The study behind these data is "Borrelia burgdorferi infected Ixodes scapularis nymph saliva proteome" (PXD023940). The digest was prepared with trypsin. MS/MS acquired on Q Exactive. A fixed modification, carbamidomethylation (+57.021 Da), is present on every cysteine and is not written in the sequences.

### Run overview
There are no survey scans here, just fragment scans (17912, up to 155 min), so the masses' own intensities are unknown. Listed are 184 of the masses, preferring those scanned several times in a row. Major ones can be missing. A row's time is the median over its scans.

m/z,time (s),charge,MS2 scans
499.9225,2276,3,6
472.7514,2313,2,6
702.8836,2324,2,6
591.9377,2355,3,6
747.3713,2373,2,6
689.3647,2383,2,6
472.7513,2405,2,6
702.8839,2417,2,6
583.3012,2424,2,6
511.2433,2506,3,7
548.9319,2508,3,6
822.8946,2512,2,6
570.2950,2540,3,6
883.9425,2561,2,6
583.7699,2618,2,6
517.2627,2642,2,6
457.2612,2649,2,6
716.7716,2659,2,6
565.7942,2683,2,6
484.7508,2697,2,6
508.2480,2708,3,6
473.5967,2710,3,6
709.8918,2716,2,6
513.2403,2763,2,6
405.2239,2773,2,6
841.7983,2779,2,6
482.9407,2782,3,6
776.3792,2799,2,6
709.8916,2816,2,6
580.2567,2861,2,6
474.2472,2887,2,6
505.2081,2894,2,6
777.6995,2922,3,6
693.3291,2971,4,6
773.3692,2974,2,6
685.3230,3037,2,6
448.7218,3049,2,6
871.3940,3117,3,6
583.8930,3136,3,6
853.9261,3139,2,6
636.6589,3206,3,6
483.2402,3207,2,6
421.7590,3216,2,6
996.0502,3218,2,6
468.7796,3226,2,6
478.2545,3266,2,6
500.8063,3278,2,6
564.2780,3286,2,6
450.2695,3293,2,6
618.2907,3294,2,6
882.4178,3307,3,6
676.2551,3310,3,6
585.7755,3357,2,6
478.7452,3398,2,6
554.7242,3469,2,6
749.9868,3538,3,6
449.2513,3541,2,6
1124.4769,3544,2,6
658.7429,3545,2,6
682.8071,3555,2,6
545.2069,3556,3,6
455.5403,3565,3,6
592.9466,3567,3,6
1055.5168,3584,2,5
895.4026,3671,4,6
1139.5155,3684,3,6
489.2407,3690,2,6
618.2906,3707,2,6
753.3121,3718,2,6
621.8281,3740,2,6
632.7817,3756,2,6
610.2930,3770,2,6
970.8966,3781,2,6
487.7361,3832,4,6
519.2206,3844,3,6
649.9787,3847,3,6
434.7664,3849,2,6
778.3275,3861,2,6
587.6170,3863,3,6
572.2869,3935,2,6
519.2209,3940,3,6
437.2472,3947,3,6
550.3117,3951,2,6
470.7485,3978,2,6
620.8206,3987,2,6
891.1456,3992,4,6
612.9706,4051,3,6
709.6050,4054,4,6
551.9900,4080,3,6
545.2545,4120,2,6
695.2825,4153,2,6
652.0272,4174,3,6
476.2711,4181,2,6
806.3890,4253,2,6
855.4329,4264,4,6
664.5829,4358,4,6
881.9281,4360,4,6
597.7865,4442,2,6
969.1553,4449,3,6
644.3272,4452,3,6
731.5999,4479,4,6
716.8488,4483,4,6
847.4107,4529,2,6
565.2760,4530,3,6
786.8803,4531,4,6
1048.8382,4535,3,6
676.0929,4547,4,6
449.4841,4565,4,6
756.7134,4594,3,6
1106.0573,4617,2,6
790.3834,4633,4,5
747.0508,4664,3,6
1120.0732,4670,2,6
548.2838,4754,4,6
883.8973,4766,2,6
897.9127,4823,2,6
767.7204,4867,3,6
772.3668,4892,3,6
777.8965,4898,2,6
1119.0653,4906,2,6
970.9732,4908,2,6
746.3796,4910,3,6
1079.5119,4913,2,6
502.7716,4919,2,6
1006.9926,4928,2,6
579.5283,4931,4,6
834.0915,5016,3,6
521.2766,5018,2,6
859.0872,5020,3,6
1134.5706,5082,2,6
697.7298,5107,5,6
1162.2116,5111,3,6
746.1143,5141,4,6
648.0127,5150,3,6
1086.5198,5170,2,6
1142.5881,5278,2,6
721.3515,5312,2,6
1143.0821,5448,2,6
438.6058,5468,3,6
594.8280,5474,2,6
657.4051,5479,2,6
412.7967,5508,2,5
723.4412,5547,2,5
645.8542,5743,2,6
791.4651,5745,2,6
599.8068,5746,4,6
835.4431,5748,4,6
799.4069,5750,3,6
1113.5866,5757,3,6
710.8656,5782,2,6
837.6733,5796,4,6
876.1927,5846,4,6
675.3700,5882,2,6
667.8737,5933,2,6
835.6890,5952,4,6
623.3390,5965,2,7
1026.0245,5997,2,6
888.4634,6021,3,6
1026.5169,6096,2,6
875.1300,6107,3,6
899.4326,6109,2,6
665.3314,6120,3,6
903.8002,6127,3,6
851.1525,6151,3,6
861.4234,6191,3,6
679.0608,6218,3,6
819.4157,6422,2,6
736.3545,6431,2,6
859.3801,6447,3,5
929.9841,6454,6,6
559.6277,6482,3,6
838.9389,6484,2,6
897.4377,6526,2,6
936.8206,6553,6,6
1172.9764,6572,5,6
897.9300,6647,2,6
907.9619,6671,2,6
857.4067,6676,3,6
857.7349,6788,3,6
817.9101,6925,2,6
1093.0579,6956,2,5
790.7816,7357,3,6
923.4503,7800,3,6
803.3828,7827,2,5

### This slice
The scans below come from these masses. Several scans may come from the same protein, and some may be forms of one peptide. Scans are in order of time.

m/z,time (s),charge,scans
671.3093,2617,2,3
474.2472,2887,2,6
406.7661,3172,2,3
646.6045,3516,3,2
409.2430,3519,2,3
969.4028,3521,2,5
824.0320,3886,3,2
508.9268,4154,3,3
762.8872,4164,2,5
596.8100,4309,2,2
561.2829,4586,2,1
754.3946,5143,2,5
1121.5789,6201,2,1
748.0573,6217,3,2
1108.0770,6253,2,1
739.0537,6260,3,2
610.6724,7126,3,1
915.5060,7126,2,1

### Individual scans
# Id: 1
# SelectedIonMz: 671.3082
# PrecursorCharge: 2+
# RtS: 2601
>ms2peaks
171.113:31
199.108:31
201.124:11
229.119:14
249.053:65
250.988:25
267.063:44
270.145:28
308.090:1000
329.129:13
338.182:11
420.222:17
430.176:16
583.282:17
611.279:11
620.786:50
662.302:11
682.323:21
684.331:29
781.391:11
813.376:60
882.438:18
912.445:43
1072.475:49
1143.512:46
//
Putative peptide: TPACVETYGSTR
Confidence: 0.99
Competing matches: nothing close
Source protein: Putative extracellular matrix protein slit (A0A4D5S0L0)
Peak identities: 813.376 y7, 620.786 y11++, 1072.475 y9, 1143.512 y10, 912.445 y8, 171.113 a2, 199.108 b2, 684.331 y6, 270.145 b3, 420.222 y4, 583.282 y5, 430.176 b4, 329.129 int. PAC, 662.302 p-H2O++

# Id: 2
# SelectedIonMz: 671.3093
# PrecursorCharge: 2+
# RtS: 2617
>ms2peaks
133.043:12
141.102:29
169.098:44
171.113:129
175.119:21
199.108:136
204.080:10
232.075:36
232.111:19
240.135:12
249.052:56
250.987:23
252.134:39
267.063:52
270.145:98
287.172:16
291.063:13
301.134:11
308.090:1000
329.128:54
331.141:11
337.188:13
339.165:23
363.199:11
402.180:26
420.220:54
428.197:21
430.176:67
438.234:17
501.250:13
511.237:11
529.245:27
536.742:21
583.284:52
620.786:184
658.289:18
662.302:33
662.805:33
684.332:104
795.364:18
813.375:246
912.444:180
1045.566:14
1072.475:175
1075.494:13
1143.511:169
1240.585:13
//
The same precursor as scan 1 and at about the same time. Recurring here: that scan's y4, y5, y6, y7, y8, y9, y10 and y11++.
Putative peptide: TPACVETYGSTR
Confidence: 0.99
Competing matches: nothing close
Source protein: Putative extracellular matrix protein slit (A0A4D5S0L0)
Peak identities: 813.375 y7, 620.786 y11++, 912.444 y8, 1072.475 y9, 1143.511 y10, 199.108 b2, 171.113 a2, 684.332 y6, 270.145 b3, 430.176 b4, 420.220 y4, 329.128 int. PAC, 583.284 y5, 169.098 int. PA, 252.134 b3-H2O, 232.075 int. AC, 662.805 p-H2O++ isotope, 662.302 p-H2O++, 141.102 int. PA-CO, 529.245 b5, 402.180 a4, 428.197 int. PACV, 536.742 y9++, 175.119 y1, 795.364 y7-H2O, 658.289 b6, 501.250 a5, 133.043 immonium C(cam), 363.199 y3, 331.141 int. ACV, 511.237 b5-H2O, 204.080 int. AC-CO

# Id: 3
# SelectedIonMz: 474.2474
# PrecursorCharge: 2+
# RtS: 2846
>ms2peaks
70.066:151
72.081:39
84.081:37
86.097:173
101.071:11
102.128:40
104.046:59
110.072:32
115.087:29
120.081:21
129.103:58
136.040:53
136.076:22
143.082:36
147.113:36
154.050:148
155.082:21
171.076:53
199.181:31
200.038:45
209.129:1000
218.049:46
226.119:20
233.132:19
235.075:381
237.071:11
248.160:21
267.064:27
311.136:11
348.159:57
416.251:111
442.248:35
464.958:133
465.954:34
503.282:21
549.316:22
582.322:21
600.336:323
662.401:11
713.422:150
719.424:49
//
Putative peptide: SM(ox)LPSPATK
Confidence: 0.99
Competing matches: nothing close
Source protein: Putative extracellular matrix protein slit (A0A4D5S0L0)
Peak identities: 235.075 b2, 600.336 y6, 86.097 immonium L/I, 70.066 immonium P, 713.422 y7, 416.251 y4, 129.103 y1-H2O, 348.159 b3, 171.076 b2-CH4SO, 84.081 immonium K-NH3, 147.113 y1, 442.248 p-CH4SO++, 582.322 y6-H2O, 503.282 y5, 248.160 y2

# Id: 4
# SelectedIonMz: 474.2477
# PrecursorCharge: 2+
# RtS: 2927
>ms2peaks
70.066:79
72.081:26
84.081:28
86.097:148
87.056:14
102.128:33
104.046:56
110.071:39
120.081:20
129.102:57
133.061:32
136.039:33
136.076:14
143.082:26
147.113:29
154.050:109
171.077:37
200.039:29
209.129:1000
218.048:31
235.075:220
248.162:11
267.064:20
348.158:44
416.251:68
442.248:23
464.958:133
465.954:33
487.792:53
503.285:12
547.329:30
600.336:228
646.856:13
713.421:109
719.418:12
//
Same precursor as scan 3. The peaks in common include that scan's b2, b3, y1, y2, y4, y5, y6 and y7.
Putative peptide: SM(ox)LPSPATK
Confidence: 0.99
Competing matches: nothing close
Source protein: Putative extracellular matrix protein slit (A0A4D5S0L0)
Peak identities: 600.336 y6, 235.075 b2, 86.097 immonium L/I, 713.421 y7, 70.066 immonium P, 416.251 y4, 129.102 y1-H2O, 348.158 b3, 171.077 b2-CH4SO, 147.113 y1, 84.081 immonium K-NH3, 442.248 p-CH4SO++, 503.285 y5, 248.162 y2

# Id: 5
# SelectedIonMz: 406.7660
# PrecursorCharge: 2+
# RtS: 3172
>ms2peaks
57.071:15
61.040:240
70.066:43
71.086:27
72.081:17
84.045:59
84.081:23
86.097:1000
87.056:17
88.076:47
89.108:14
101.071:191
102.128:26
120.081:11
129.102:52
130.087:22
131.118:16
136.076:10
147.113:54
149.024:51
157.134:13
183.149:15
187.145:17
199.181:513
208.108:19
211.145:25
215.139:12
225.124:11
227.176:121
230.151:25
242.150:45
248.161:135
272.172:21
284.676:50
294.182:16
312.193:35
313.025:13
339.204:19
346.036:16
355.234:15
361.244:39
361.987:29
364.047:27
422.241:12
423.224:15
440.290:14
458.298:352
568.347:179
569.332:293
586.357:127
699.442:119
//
Putative peptide: LLQPLTK
Confidence: 0.99
Competing matches: nothing close
Source protein: Putative extracellular matrix protein slit (A0A4D5S0L0)
Peak identities: 86.097 immonium L/I, 199.181 a2, 458.298 y4, 569.332 y5-NH3, 101.071 immonium Q, 568.347 y5-H2O, 248.161 y2, 586.357 y5, 227.176 b2, 699.442 y6, 84.045 immonium Q-NH3, 147.113 y1, 129.102 y1-H2O, 284.676 y5-H2O++, 242.150 int. LQ, 70.066 immonium P, 361.244 y3, 312.193 int. PLT, 230.151 y2-H2O, 211.145 int. PL, 84.081 immonium K-NH3, 130.087 y1-NH3, 339.204 int. LQP, 187.145 int. LT-CO, 294.182 int. PLT-H2O, 355.234 b3, 183.149 int. PL-CO, 440.290 y4-H2O, 215.139 int. LT

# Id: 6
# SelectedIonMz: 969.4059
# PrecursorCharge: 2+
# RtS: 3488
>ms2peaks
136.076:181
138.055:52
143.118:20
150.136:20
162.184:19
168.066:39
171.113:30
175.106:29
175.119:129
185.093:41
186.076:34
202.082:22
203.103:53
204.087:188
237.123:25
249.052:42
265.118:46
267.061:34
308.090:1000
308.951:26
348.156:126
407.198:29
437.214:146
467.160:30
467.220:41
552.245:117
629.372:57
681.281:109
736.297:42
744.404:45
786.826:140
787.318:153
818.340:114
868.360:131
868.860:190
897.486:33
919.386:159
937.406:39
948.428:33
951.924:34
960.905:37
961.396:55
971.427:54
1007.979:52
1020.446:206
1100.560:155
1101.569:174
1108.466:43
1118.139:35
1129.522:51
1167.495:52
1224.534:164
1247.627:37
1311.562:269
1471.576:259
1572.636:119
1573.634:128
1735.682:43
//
Putative peptide: TTYTCSGFTTHEDFDR
Confidence: 0.99
Competing matches: nothing close
Source protein: Putative extracellular matrix protein slit (A0A4D5S0L0)
Peak identities: 1311.562 y11, 1471.576 y12, 1020.446 y8, 868.860 y14++ isotope, 136.076 immonium Y, 1224.534 y10, 919.386 y7, 437.214 y3, 786.826 y13++, 868.360 y14++, 175.119 y1, 1573.634 y13 isotope, 348.156 b3-H2O, 1572.636 y13, 552.245 y4, 818.340 y6, 681.281 y5, 203.103 b2, 1167.495 y9, 265.118 int. TY, 1735.682 y14, 736.297 y12++, 467.220 b4, 185.093 b2-H2O, 960.905 p-NH3++, 175.106 a2, 237.123 int. TY-CO

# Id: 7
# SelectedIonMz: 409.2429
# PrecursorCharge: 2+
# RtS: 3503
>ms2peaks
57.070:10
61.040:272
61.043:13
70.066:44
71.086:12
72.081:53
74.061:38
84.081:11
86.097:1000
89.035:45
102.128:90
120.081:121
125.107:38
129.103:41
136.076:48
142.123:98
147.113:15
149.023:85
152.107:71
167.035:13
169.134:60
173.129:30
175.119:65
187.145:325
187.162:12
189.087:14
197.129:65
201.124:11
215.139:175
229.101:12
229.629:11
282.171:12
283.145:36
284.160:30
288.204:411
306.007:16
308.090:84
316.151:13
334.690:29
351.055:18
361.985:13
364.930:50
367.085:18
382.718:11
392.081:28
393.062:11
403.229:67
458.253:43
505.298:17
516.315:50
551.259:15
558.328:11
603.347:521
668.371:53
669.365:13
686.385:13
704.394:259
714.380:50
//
Putative peptide: LTSLDLR
Confidence: 0.99
Competing matches: nothing close
Source protein: Putative extracellular matrix protein slit (A0A4D5S0L0)
Peak identities: 86.097 immonium L/I, 603.347 y5, 288.204 y2, 187.145 a2, 704.394 y6, 215.139 b2, 403.229 y3, 197.129 b2-H2O, 175.119 y1, 516.315 y4, 74.061 immonium T, 284.160 b3-H2O, 173.129 int. SL-CO, 189.087 int. TS, 686.385 y6-H2O, 316.151 int. SLD, 201.124 int. SL

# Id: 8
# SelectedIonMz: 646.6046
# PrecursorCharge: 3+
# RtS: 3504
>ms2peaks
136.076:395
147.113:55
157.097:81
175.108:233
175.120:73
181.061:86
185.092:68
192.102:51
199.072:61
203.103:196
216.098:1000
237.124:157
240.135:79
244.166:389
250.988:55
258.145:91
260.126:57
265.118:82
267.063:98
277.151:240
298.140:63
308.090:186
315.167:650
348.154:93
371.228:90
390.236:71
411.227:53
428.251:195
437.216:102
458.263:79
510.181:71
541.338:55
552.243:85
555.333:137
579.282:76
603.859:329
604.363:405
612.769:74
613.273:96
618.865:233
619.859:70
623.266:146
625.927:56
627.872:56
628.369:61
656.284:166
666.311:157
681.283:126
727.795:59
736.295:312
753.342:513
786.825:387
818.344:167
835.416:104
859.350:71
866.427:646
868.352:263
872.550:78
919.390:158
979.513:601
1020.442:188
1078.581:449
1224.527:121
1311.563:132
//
Same neutral mass as scan 6, in a different charge state and at about the same time. Shared peaks include that scan's y6, y7, y8, y10, y11, y12++, y13++ and y14++.
Putative peptide: TTYTCSGFTTHEDFDR
Confidence: 0.99
Competing matches: nothing close
Source protein: Putative extracellular matrix protein slit (A0A4D5S0L0)
Peak identities: 136.076 immonium Y, 786.825 y13++, 736.295 y12++, 868.352 y14++, 175.108 a2, 203.103 b2, 1020.442 y8, 818.344 y6, 656.284 y11++, 919.390 y7, 1311.563 y11, 681.283 y5, 1224.527 y10, 437.216 y3, 613.273 y10++ isotope, 348.154 b3-H2O, 552.243 y4, 612.769 y10++, 175.120 y1, 859.350 y14-H2O++, 185.092 b2-H2O, 727.795 y12-NH3++
Probable second peptide in the scan: SQVILSSGYDPK [z=2] - 147.113 y1, 216.098 b2, 244.166 y2, 315.167 b3, 428.251 b4, 541.338 b5, 579.282 y5, 628.369 b6, 666.311 y6, 753.342 y7, 866.427 y8, 979.513 y9, 1078.581 y10

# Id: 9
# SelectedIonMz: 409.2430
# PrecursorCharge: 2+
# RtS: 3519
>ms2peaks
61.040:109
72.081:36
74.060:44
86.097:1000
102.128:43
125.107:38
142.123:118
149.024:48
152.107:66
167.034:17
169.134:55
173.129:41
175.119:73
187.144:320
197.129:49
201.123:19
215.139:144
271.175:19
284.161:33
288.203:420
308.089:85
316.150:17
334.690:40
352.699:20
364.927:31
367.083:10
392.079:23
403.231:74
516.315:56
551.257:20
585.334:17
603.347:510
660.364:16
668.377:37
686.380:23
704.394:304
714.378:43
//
The same precursor as scan 7 and at about the same time. The peaks in common include scan 7's b2, y1, y2, y3, y4, y5 and y6.
Putative peptide: LTSLDLR
Confidence: 0.99
Competing matches: nothing close
Source protein: Putative extracellular matrix protein slit (A0A4D5S0L0)
Peak identities: 86.097 immonium L/I, 603.347 y5, 288.203 y2, 187.144 a2, 704.394 y6, 215.139 b2, 403.231 y3, 175.119 y1, 516.315 y4, 197.129 b2-H2O, 74.060 immonium T, 173.129 int. SL-CO, 284.161 b3-H2O, 686.380 y6-H2O, 352.699 y6++, 271.175 y2-NH3, 201.123 int. SL, 585.334 y5-H2O, 316.150 int. SLD

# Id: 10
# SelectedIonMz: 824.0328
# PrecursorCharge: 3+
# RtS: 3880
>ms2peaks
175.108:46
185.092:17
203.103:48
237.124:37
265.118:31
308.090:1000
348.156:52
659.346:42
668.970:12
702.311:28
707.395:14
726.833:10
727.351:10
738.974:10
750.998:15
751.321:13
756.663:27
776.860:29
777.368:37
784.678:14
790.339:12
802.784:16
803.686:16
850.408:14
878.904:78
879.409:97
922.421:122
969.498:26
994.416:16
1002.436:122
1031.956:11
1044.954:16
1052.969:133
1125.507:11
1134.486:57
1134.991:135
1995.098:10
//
Relative to scan 6, this peptide measures about 532.28 Da heavier. Recurring here: that scan's b2. Shifted by that mass, divided by the ion's charge: scan 6's y1 to 707.395 (y5 here), y3 to 969.498 (y7 here), y12++ to 1002.436 (y16++ here), y13++ to 1052.969 (y17++ here), y14++ to 1134.486 (y18++ here).
Putative peptide: TTYTCSGFTTHEDFDRYVNR
Confidence: 0.90
Competing matches: nothing close
Source protein: Putative extracellular matrix protein slit (A0A4D5S0L0)
Peak identities: 1134.991 y18++ isotope, 1052.969 y17++, 922.421 y15++, 1002.436 y16++, 879.409 y14++ isotope, 878.904 y14++, 1134.486 y18++, 348.156 b3-H2O, 203.103 b2, 175.108 a2, 777.368 y12++ isotope, 776.860 y12++, 702.311 y17+++, 756.663 y18+++, 969.498 y7, 185.092 b2-H2O, 707.395 y5

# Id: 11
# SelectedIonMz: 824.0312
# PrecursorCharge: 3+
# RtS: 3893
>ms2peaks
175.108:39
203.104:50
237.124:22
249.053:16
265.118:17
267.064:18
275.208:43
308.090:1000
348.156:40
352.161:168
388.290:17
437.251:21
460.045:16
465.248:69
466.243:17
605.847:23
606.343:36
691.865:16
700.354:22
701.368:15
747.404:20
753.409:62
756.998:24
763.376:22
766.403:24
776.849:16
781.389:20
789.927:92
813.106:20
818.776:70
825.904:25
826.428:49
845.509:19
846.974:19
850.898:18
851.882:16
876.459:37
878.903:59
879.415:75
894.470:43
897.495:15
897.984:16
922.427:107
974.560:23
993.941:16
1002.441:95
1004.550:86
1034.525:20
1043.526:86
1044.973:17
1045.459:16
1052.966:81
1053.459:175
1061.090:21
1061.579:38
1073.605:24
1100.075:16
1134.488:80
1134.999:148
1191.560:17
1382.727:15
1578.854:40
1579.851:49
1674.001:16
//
Same precursor as scan 10 and at about the same time. Recurring here: scan 10's b2, y14++, y15++, y16++, y17++ and y18++.
Putative peptide: TTYTCSGFTTHEDFDRYVNR
Confidence: 0.90
Competing matches: nothing close
Source protein: Putative extracellular matrix protein slit (A0A4D5S0L0)
Peak identities: 1053.459 y17++ isotope, 1134.999 y18++ isotope, 922.427 y15++, 1002.441 y16++, 1052.966 y17++, 1134.488 y18++, 878.903 y14++, 203.104 b2, 348.156 b3-H2O, 175.108 a2, 993.941 y16-NH3++
Probable second peptide in the scan: VDHLSQTLPVGDHVETLQDLKK [z=3] - 275.208 y2, 352.161 b3, 465.248 b4, 781.389 b7, 845.509 y7, 894.470 b8, 974.560 y8, 1382.727 y12, 1578.854 y14

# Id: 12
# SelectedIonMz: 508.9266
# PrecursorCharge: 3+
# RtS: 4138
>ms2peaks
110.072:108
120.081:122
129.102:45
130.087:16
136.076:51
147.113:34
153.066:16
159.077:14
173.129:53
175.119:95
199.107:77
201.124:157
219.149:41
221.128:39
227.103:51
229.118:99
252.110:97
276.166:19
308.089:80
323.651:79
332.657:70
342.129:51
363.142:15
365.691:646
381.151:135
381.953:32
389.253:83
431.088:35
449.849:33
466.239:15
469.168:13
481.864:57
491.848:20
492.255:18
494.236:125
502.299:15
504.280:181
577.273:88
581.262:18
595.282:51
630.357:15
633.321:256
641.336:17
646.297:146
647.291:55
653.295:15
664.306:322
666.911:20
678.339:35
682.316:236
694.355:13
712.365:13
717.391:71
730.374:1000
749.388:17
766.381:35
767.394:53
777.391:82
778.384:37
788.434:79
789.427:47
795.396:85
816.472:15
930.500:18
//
Putative peptide: HNELTSLPEDLTR
Confidence: 0.99
Competing matches: nothing close
Source protein: Putative extracellular matrix protein slit (A0A4D5S0L0)
Peak identities: 730.374 y6, 365.691 y6++, 664.306 b6-H2O, 633.321 y5, 682.316 b6, 504.280 y4, 201.124 int. SL, 381.151 b3, 494.236 b4, 110.072 immonium H, 229.118 int. DL, 252.110 b2, 175.119 y1, 577.273 b5-H2O, 795.396 b7, 389.253 y3, 777.391 b7-H2O, 199.107 int. PE-CO, 332.657 b6-H2O++, 173.129 int. SL-CO, 227.103 int. PE, 595.282 b5, 342.129 int. PED, 778.384 b7-NH3, 276.166 y2, 930.500 y8, 363.142 b3-H2O, 466.239 a4, 712.365 y6-H2O, 694.355 y12++

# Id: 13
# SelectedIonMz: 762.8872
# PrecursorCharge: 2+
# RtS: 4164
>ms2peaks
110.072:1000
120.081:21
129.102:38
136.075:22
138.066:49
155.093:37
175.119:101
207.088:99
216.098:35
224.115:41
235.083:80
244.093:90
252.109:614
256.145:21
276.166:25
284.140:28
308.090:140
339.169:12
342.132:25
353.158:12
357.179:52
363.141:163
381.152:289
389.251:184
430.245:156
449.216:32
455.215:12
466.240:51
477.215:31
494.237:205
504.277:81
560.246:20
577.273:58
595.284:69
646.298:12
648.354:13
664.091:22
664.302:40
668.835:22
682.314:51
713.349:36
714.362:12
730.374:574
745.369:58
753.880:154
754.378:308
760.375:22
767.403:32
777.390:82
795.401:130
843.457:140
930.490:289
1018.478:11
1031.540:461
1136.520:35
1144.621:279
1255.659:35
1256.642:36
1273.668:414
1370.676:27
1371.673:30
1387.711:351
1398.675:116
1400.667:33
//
The same neutral mass as scan 12, in a different charge state and at about the same time. Shared peaks include scan 12's b6, b7, y1, y2, y3, y4, y6 and y8.
Putative peptide: HNELTSLPEDLTR
Confidence: 0.99
Competing matches: nothing close
Source protein: Putative extracellular matrix protein slit (A0A4D5S0L0)
Peak identities: 110.072 immonium H, 252.109 b2, 730.374 y6, 1031.540 y9, 1273.668 y11, 1387.711 y12, 754.378 p-NH3++, 381.152 b3, 930.490 y8, 1144.621 y10, 494.237 b4, 389.251 y3, 363.141 b3-H2O, 753.880 p-H2O++, 843.457 y7, 795.401 b7, 175.119 y1, 244.093 int. NE, 777.390 b7-H2O, 504.277 y4, 235.083 b2-NH3, 595.284 b5, 577.273 b5-H2O, 357.179 y6-NH3++, 466.240 a4, 682.314 b6, 224.115 a2, 664.302 b6-H2O, 1256.642 y11-NH3, 713.349 y6-NH3, 1255.659 y11-H2O, 216.098 int. NE-CO, 1136.520 b10, 767.403 a7, 1371.673 y12-NH3 isotope, 1370.676 y12-NH3, 276.166 y2, 342.132 int. PED, 560.246 b10-NH3++, 455.215 int. LPED, 353.158 a3

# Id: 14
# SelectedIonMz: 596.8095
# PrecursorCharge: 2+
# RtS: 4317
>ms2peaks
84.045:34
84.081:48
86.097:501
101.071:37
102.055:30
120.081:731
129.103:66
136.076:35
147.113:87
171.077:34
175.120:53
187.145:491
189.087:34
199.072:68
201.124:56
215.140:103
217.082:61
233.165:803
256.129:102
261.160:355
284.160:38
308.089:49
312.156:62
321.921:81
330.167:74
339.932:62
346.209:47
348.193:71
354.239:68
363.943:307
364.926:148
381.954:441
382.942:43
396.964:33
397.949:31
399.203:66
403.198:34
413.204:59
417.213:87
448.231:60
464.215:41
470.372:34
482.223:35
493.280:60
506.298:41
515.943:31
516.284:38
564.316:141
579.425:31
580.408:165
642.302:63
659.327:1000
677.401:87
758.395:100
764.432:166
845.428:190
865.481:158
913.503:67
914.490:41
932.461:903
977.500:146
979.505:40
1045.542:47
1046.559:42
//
Putative peptide: FLSSVPNSWR
Confidence: 0.99
Competing matches: nothing close
Source protein: Putative extracellular matrix protein slit (A0A4D5S0L0)
Peak identities: 659.327 y5, 932.461 y8, 233.165 a2, 120.081 immonium F, 86.097 immonium L/I, 261.160 b2, 845.428 y7, 758.395 y6, 417.213 b4-H2O, 330.167 y5++, 348.193 b3, 642.302 y5-NH3, 448.231 y3, 201.124 int. LS, 175.120 y1, 1045.542 y9, 516.284 b5-H2O, 284.160 int. SVP

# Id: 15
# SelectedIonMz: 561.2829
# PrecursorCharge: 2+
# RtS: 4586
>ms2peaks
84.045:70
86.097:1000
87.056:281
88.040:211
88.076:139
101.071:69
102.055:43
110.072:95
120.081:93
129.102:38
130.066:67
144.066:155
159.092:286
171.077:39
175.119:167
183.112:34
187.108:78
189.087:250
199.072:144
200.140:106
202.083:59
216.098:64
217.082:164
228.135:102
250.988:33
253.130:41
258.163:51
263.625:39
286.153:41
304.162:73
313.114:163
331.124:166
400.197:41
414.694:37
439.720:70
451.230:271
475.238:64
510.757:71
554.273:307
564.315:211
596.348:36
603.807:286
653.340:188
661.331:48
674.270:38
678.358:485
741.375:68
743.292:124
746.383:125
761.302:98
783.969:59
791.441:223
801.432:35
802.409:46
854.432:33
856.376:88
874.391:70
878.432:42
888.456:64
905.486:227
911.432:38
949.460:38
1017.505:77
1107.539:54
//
Putative peptide: DTNLNIFER
Confidence: 0.99
Competing matches: nothing close
Source protein: Putative extracellular matrix protein slit (A0A4D5S0L0)
Peak identities: 86.097 immonium L/I, 678.358 y5, 87.056 immonium N, 451.230 y3, 189.087 a2, 905.486 y7, 791.441 y6, 564.315 y4, 88.040 a1, 175.119 y1, 331.124 b3, 217.082 b2, 313.114 b3-H2O, 199.072 b2-H2O, 200.140 int. NL-CO, 228.135 int. NL, 120.081 immonium F, 304.162 y2, 84.045 immonium E-H2O, 888.456 y7-NH3, 216.098 int. TN, 661.331 y5-NH3, 102.055 immonium E, 286.153 y2-H2O

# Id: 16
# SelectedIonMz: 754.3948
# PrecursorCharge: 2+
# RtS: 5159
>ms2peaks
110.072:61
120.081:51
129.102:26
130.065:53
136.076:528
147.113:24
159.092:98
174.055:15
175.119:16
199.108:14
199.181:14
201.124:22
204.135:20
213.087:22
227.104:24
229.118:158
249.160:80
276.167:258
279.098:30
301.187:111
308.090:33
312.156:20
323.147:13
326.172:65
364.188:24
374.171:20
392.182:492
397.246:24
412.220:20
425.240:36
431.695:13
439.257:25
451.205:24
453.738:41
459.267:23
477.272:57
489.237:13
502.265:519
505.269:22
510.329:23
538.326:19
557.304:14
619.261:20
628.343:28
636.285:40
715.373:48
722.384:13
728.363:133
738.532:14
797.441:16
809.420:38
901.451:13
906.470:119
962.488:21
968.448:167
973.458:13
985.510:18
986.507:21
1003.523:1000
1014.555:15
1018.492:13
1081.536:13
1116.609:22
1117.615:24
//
Putative peptide: IDYIPPSAFIDTR
Confidence: 0.99
Competing matches: nothing close
Source protein: a variant or close relative of Putative extracellular matrix protein slit (A0A4D5S0L0)
Peak identities: 1003.523 y9, 136.076 immonium Y, 502.265 y9++, 392.182 b3, 276.167 y2, 229.118 b2, 906.470 y8, 477.272 a4, 120.081 immonium F, 453.738 y8++, 809.420 y7, 279.098 int. DY, 364.188 a3, 1117.615 y10 isotope, 201.124 a2, 1116.609 y10, 505.269 b4, 986.507 b9-H2O, 374.171 b3-H2O, 985.510 y9-H2O, 175.119 y1, 489.237 int. DYIP, 722.384 y6

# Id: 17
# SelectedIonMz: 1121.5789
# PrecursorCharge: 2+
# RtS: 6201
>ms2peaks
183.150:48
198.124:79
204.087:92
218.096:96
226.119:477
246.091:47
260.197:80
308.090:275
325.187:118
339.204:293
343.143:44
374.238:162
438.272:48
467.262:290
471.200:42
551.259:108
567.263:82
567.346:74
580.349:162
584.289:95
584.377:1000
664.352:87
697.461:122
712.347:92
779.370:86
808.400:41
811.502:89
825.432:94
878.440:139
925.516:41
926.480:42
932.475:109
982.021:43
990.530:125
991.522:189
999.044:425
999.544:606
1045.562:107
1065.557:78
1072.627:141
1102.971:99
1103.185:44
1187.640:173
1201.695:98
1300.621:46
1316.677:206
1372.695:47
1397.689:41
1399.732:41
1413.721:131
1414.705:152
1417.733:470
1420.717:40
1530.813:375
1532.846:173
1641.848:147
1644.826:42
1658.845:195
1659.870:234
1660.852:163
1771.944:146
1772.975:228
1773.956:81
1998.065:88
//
Putative peptide: NMPQLQLTEDFNNLPLNLK
Confidence: 0.99
Competing matches: nothing close
Source protein: Putative extracellular matrix protein slit (A0A4D5S0L0)
Peak identities: 584.377 y5, 999.544 y17++ isotope, 226.119 int. PQ, 1417.733 y12, 999.044 y17++, 1530.813 y13, 339.204 int. PQL, 467.262 int. PQLQ, 1316.677 y11, 1658.845 y14, 1187.640 y10, 374.238 y3, 580.349 int. PQLQL, 1641.848 y14-NH3, 1771.944 y15, 1072.627 y9, 990.530 y17-NH3++, 697.461 y6, 325.187 int. NLP, 218.096 a2, 584.289 b5, 825.432 b7, 712.347 b6, 811.502 y7, 567.263 b5-NH3, 260.197 y2, 198.124 int. PQ-CO, 567.346 y5-NH3, 438.272 int. NLPL, 246.091 b2, 343.143 b3, 471.200 b4, 926.480 b8, 808.400 b7-NH3, 1399.732 y12-H2O

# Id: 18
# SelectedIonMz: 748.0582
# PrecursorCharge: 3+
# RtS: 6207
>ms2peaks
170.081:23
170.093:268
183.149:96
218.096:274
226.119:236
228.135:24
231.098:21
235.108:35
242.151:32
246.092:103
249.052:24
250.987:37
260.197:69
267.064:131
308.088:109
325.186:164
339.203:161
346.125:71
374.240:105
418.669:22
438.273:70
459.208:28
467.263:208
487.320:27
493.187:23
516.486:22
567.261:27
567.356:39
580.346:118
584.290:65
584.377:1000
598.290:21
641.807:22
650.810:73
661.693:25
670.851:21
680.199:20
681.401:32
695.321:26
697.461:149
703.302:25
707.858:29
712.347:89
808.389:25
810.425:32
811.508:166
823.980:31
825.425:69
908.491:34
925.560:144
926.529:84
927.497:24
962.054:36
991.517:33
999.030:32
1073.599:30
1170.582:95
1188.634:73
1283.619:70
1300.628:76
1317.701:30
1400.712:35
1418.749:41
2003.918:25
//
The same neutral mass as scan 17, in a different charge state and at about the same time. Recurring here: that scan's b6, b7, y2, y3, y5, y6, y7 and y17++.
Putative peptide: NMPQLQLTEDFNNLPLNLK
Confidence: 0.99
Competing matches: nothing close
Source protein: Putative extracellular matrix protein slit (A0A4D5S0L0)
Peak identities: 584.377 y5, 218.096 a2, 226.119 int. PQ, 467.263 int. PQLQ, 811.508 y7, 325.186 int. NLP, 339.203 int. PQL, 697.461 y6, 925.560 y8, 580.346 int. PQLQL, 374.240 y3, 246.092 b2, 712.347 b6, 346.125 int. TED, 438.273 int. NLPL, 825.425 b7, 260.197 y2, 584.290 b5, 567.356 y5-NH3, 1400.712 y12-NH3, 999.030 y17++, 242.151 int. QL, 459.208 int. LTED, 487.320 y4, 567.261 b5-NH3, 695.321 b6-NH3, 808.389 b7-NH3, 228.135 int. NL, 231.098 int. TE

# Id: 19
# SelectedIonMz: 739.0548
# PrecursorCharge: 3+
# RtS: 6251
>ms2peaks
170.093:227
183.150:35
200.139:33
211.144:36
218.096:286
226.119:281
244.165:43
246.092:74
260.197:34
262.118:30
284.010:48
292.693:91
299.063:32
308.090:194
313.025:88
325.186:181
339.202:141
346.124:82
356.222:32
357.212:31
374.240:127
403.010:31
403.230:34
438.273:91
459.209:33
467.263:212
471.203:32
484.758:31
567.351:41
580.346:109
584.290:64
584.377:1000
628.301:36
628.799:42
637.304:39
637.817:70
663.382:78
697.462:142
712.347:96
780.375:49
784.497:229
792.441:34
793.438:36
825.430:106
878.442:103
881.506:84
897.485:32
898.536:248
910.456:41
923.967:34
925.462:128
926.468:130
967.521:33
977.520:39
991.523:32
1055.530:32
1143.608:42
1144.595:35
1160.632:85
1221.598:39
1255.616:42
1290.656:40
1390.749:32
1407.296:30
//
Putative peptide: NMPQLQLTEDFNSLPLNLK
Confidence: 0.99
Competing matches: nothing close
Source protein: a variant or close relative of Putative extracellular matrix protein slit (A0A4D5S0L0)
Peak identities: 584.377 y5, 218.096 a2, 226.119 int. PQ, 898.536 y8, 784.497 y7, 467.263 int. PQLQ, 325.186 int. PLN, 697.462 y6, 339.202 int. PQL, 926.468 b8, 374.240 y3, 580.346 int. PQLQL, 825.430 b7, 712.347 b6, 438.273 int. LPLN, 292.693 y5++, 1160.632 y10, 881.506 y8-NH3, 346.124 int. TED, 246.092 b2, 584.290 b5, 244.165 y4++, 1143.608 y10-NH3, 567.351 y5-NH3, 211.144 int. LP, 183.150 int. LP-CO, 260.197 y2, 459.209 int. LTED, 1055.530 b9, 471.203 b4, 357.212 y3-NH3, 262.118 int. FN

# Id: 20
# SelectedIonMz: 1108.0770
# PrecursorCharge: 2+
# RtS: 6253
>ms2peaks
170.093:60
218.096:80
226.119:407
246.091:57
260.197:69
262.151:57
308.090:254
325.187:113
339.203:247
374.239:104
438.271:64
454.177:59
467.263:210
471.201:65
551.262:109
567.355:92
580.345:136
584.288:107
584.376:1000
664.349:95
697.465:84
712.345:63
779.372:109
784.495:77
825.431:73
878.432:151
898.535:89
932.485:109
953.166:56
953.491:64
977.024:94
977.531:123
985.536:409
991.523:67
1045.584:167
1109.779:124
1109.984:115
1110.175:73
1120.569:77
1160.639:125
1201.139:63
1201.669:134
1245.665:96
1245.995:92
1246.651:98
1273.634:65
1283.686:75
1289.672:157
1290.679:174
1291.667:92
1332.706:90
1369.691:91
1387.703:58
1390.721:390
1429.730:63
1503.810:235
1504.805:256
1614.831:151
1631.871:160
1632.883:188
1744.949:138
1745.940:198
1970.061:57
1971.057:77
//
Same neutral mass as scan 19, in a different charge state and at about the same time. The peaks in common include scan 19's b7, y2, y3, y5, y6, y7, y8 and y10.
Putative peptide: NMPQLQLTEDFNSLPLNLK
Confidence: 0.99
Competing matches: nothing close
Source protein: a variant or close relative of Putative extracellular matrix protein slit (A0A4D5S0L0)
Peak identities: 584.376 y5, 985.536 y17++, 226.119 int. PQ, 1390.721 y12, 1504.805 y13 isotope, 339.203 int. PQL, 1503.810 y13, 467.263 int. PQLQ, 1745.940 y15 isotope, 1632.883 y14 isotope, 1290.679 y11 isotope, 1631.871 y14, 1289.672 y11, 1614.831 y14-NH3, 1744.949 y15, 580.345 int. PQLQL, 1160.639 y10, 977.531 y17-NH3++ isotope, 325.187 int. PLN, 584.288 b5, 374.239 y3, 977.024 y17-NH3++, 567.355 y5-NH3, 898.535 y8, 697.465 y6, 218.096 a2, 784.495 y7, 1971.057 y17 isotope, 825.431 b7, 260.197 y2, 471.201 b4, 438.271 int. LPLN, 712.345 b6, 454.177 b4-NH3, 1970.061 y17, 246.091 b2

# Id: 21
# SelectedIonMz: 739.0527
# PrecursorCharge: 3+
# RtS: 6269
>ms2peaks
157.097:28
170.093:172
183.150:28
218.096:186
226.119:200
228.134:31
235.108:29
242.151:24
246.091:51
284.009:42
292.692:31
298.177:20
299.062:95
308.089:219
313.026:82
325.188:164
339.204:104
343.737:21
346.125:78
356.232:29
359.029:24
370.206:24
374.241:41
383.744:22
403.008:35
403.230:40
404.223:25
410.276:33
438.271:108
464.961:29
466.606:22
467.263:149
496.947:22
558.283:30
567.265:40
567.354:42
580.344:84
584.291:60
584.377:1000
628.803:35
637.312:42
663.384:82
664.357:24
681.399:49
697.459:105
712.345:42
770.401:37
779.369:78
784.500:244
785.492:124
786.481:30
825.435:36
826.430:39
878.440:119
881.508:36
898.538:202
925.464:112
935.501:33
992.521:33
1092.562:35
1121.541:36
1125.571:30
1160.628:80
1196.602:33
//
Same neutral mass as scan 20, at another charge and at about the same time. Shared peaks include that scan's b6, b7, y3, y5, y6, y7, y8 and y10.
Putative peptide: NMPQLQLTEDFNSLPLNLK
Confidence: 0.99
Competing matches: nothing close
Source protein: a variant or close relative of Putative extracellular matrix protein slit (A0A4D5S0L0)
Peak identities: 584.377 y5, 784.500 y7, 898.538 y8, 226.119 int. PQ, 218.096 a2, 325.188 int. PLN, 467.263 int. PQLQ, 438.271 int. LPLN, 697.459 y6, 339.204 int. PQL, 580.344 int. PQLQL, 1160.628 y10, 346.125 int. TED, 584.291 b5, 246.091 b2, 681.399 int. PQLQLT, 712.345 b6, 567.354 y5-NH3, 374.241 y3, 567.265 b5-NH3, 825.435 b7, 881.508 y8-NH3, 292.692 y5++, 228.134 int. LN, 356.232 y3-H2O, 242.151 int. QL, 383.744 y7-H2O++, 298.177 int. SLP

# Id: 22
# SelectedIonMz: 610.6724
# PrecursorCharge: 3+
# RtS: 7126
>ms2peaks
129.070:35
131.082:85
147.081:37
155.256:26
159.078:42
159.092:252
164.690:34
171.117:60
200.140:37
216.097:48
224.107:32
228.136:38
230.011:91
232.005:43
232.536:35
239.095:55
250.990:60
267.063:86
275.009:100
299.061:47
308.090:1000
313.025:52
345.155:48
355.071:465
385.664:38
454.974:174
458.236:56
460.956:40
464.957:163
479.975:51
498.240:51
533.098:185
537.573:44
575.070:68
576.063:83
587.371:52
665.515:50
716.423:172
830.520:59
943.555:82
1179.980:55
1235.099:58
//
Putative peptide: SAWLSQLTNLEELVVK
Confidence: 0.90
Competing matches: nothing close
Source protein: Putative extracellular matrix protein slit (A0A4D5S0L0)
Peak identities: 159.092 immonium W, 716.423 y6, 131.082 a2, 943.555 y8, 458.236 b4, 587.371 y5, 345.155 b3, 159.078 b2

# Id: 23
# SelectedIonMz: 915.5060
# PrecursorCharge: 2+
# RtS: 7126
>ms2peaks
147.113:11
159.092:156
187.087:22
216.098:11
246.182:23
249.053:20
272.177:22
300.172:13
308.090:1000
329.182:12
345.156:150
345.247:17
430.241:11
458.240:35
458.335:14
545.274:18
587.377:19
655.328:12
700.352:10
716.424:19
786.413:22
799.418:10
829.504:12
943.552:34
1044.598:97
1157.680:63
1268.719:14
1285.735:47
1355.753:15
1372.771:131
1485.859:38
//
The same neutral mass as scan 22, in a different charge state and at about the same time. Recurring here: scan 22's b3, b4, y5, y6 and y8.
Putative peptide: SAWLSQLTNLEELVVK
Confidence: 0.99
Competing matches: nothing close
Source protein: Putative extracellular matrix protein slit (A0A4D5S0L0)
Peak identities: 159.092 immonium W, 345.156 b3, 1372.771 y12, 1044.598 y9, 1157.680 y10, 1285.735 y11, 1485.859 y13, 458.240 b4, 943.552 y8, 246.182 y2, 786.413 b7, 272.177 int. WL-CO, 716.424 y6, 587.377 y5, 545.274 b5, 345.247 y3, 1355.753 y12-NH3, 1268.719 y11-NH3, 458.335 y4, 300.172 int. WL, 655.328 b6-H2O, 329.182 int. LSQ, 829.504 y7, 216.098 int. SQ, 147.113 y1

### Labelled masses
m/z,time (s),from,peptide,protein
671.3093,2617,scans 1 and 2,TPACVETYGSTR,Putative extracellular matrix protein slit (A0A4D5S0L0)
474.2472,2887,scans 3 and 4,SM(ox)LPSPATK,Putative extracellular matrix protein slit (A0A4D5S0L0)
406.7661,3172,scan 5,LLQPLTK,Putative extracellular matrix protein slit (A0A4D5S0L0)
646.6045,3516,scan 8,TTYTCSGFTTHEDFDR,Putative extracellular matrix protein slit (A0A4D5S0L0)
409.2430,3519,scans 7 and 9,LTSLDLR,Putative extracellular matrix protein slit (A0A4D5S0L0)
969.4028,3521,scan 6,TTYTCSGFTTHEDFDR,Putative extracellular matrix protein slit (A0A4D5S0L0)
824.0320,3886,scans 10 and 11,TTYTCSGFTTHEDFDRYVNR,Putative extracellular matrix protein slit (A0A4D5S0L0)
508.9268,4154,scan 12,HNELTSLPEDLTR,Putative extracellular matrix protein slit (A0A4D5S0L0)
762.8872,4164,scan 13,HNELTSLPEDLTR,Putative extracellular matrix protein slit (A0A4D5S0L0)
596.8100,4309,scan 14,FLSSVPNSWR,Putative extracellular matrix protein slit (A0A4D5S0L0)
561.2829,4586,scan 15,DTNLNIFER,Putative extracellular matrix protein slit (A0A4D5S0L0)
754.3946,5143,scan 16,IDYIPPSAFIDTR,a variant or close relative of Putative extracellular matrix protein slit (A0A4D5S0L0)
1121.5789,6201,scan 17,NMPQLQLTEDFNNLPLNLK,Putative extracellular matrix protein slit (A0A4D5S0L0)
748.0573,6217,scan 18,NMPQLQLTEDFNNLPLNLK,Putative extracellular matrix protein slit (A0A4D5S0L0)
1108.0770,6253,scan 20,NMPQLQLTEDFNSLPLNLK,a variant or close relative of Putative extracellular matrix protein slit (A0A4D5S0L0)
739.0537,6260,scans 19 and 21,NMPQLQLTEDFNSLPLNLK,a variant or close relative of Putative extracellular matrix protein slit (A0A4D5S0L0)
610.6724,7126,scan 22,SAWLSQLTNLEELVVK,Putative extracellular matrix protein slit (A0A4D5S0L0)
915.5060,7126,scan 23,SAWLSQLTNLEELVVK,Putative extracellular matrix protein slit (A0A4D5S0L0)

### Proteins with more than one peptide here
- Scans 1, 2, 3, 4, 5, 6, 7, 8, 9, 10, 11, 12, 13, 14, 15, 16, 17, 18, 19, 20, 21, 22 and 23: 13 peptides of Putative extracellular matrix protein slit (A0A4D5S0L0) or of its close relatives.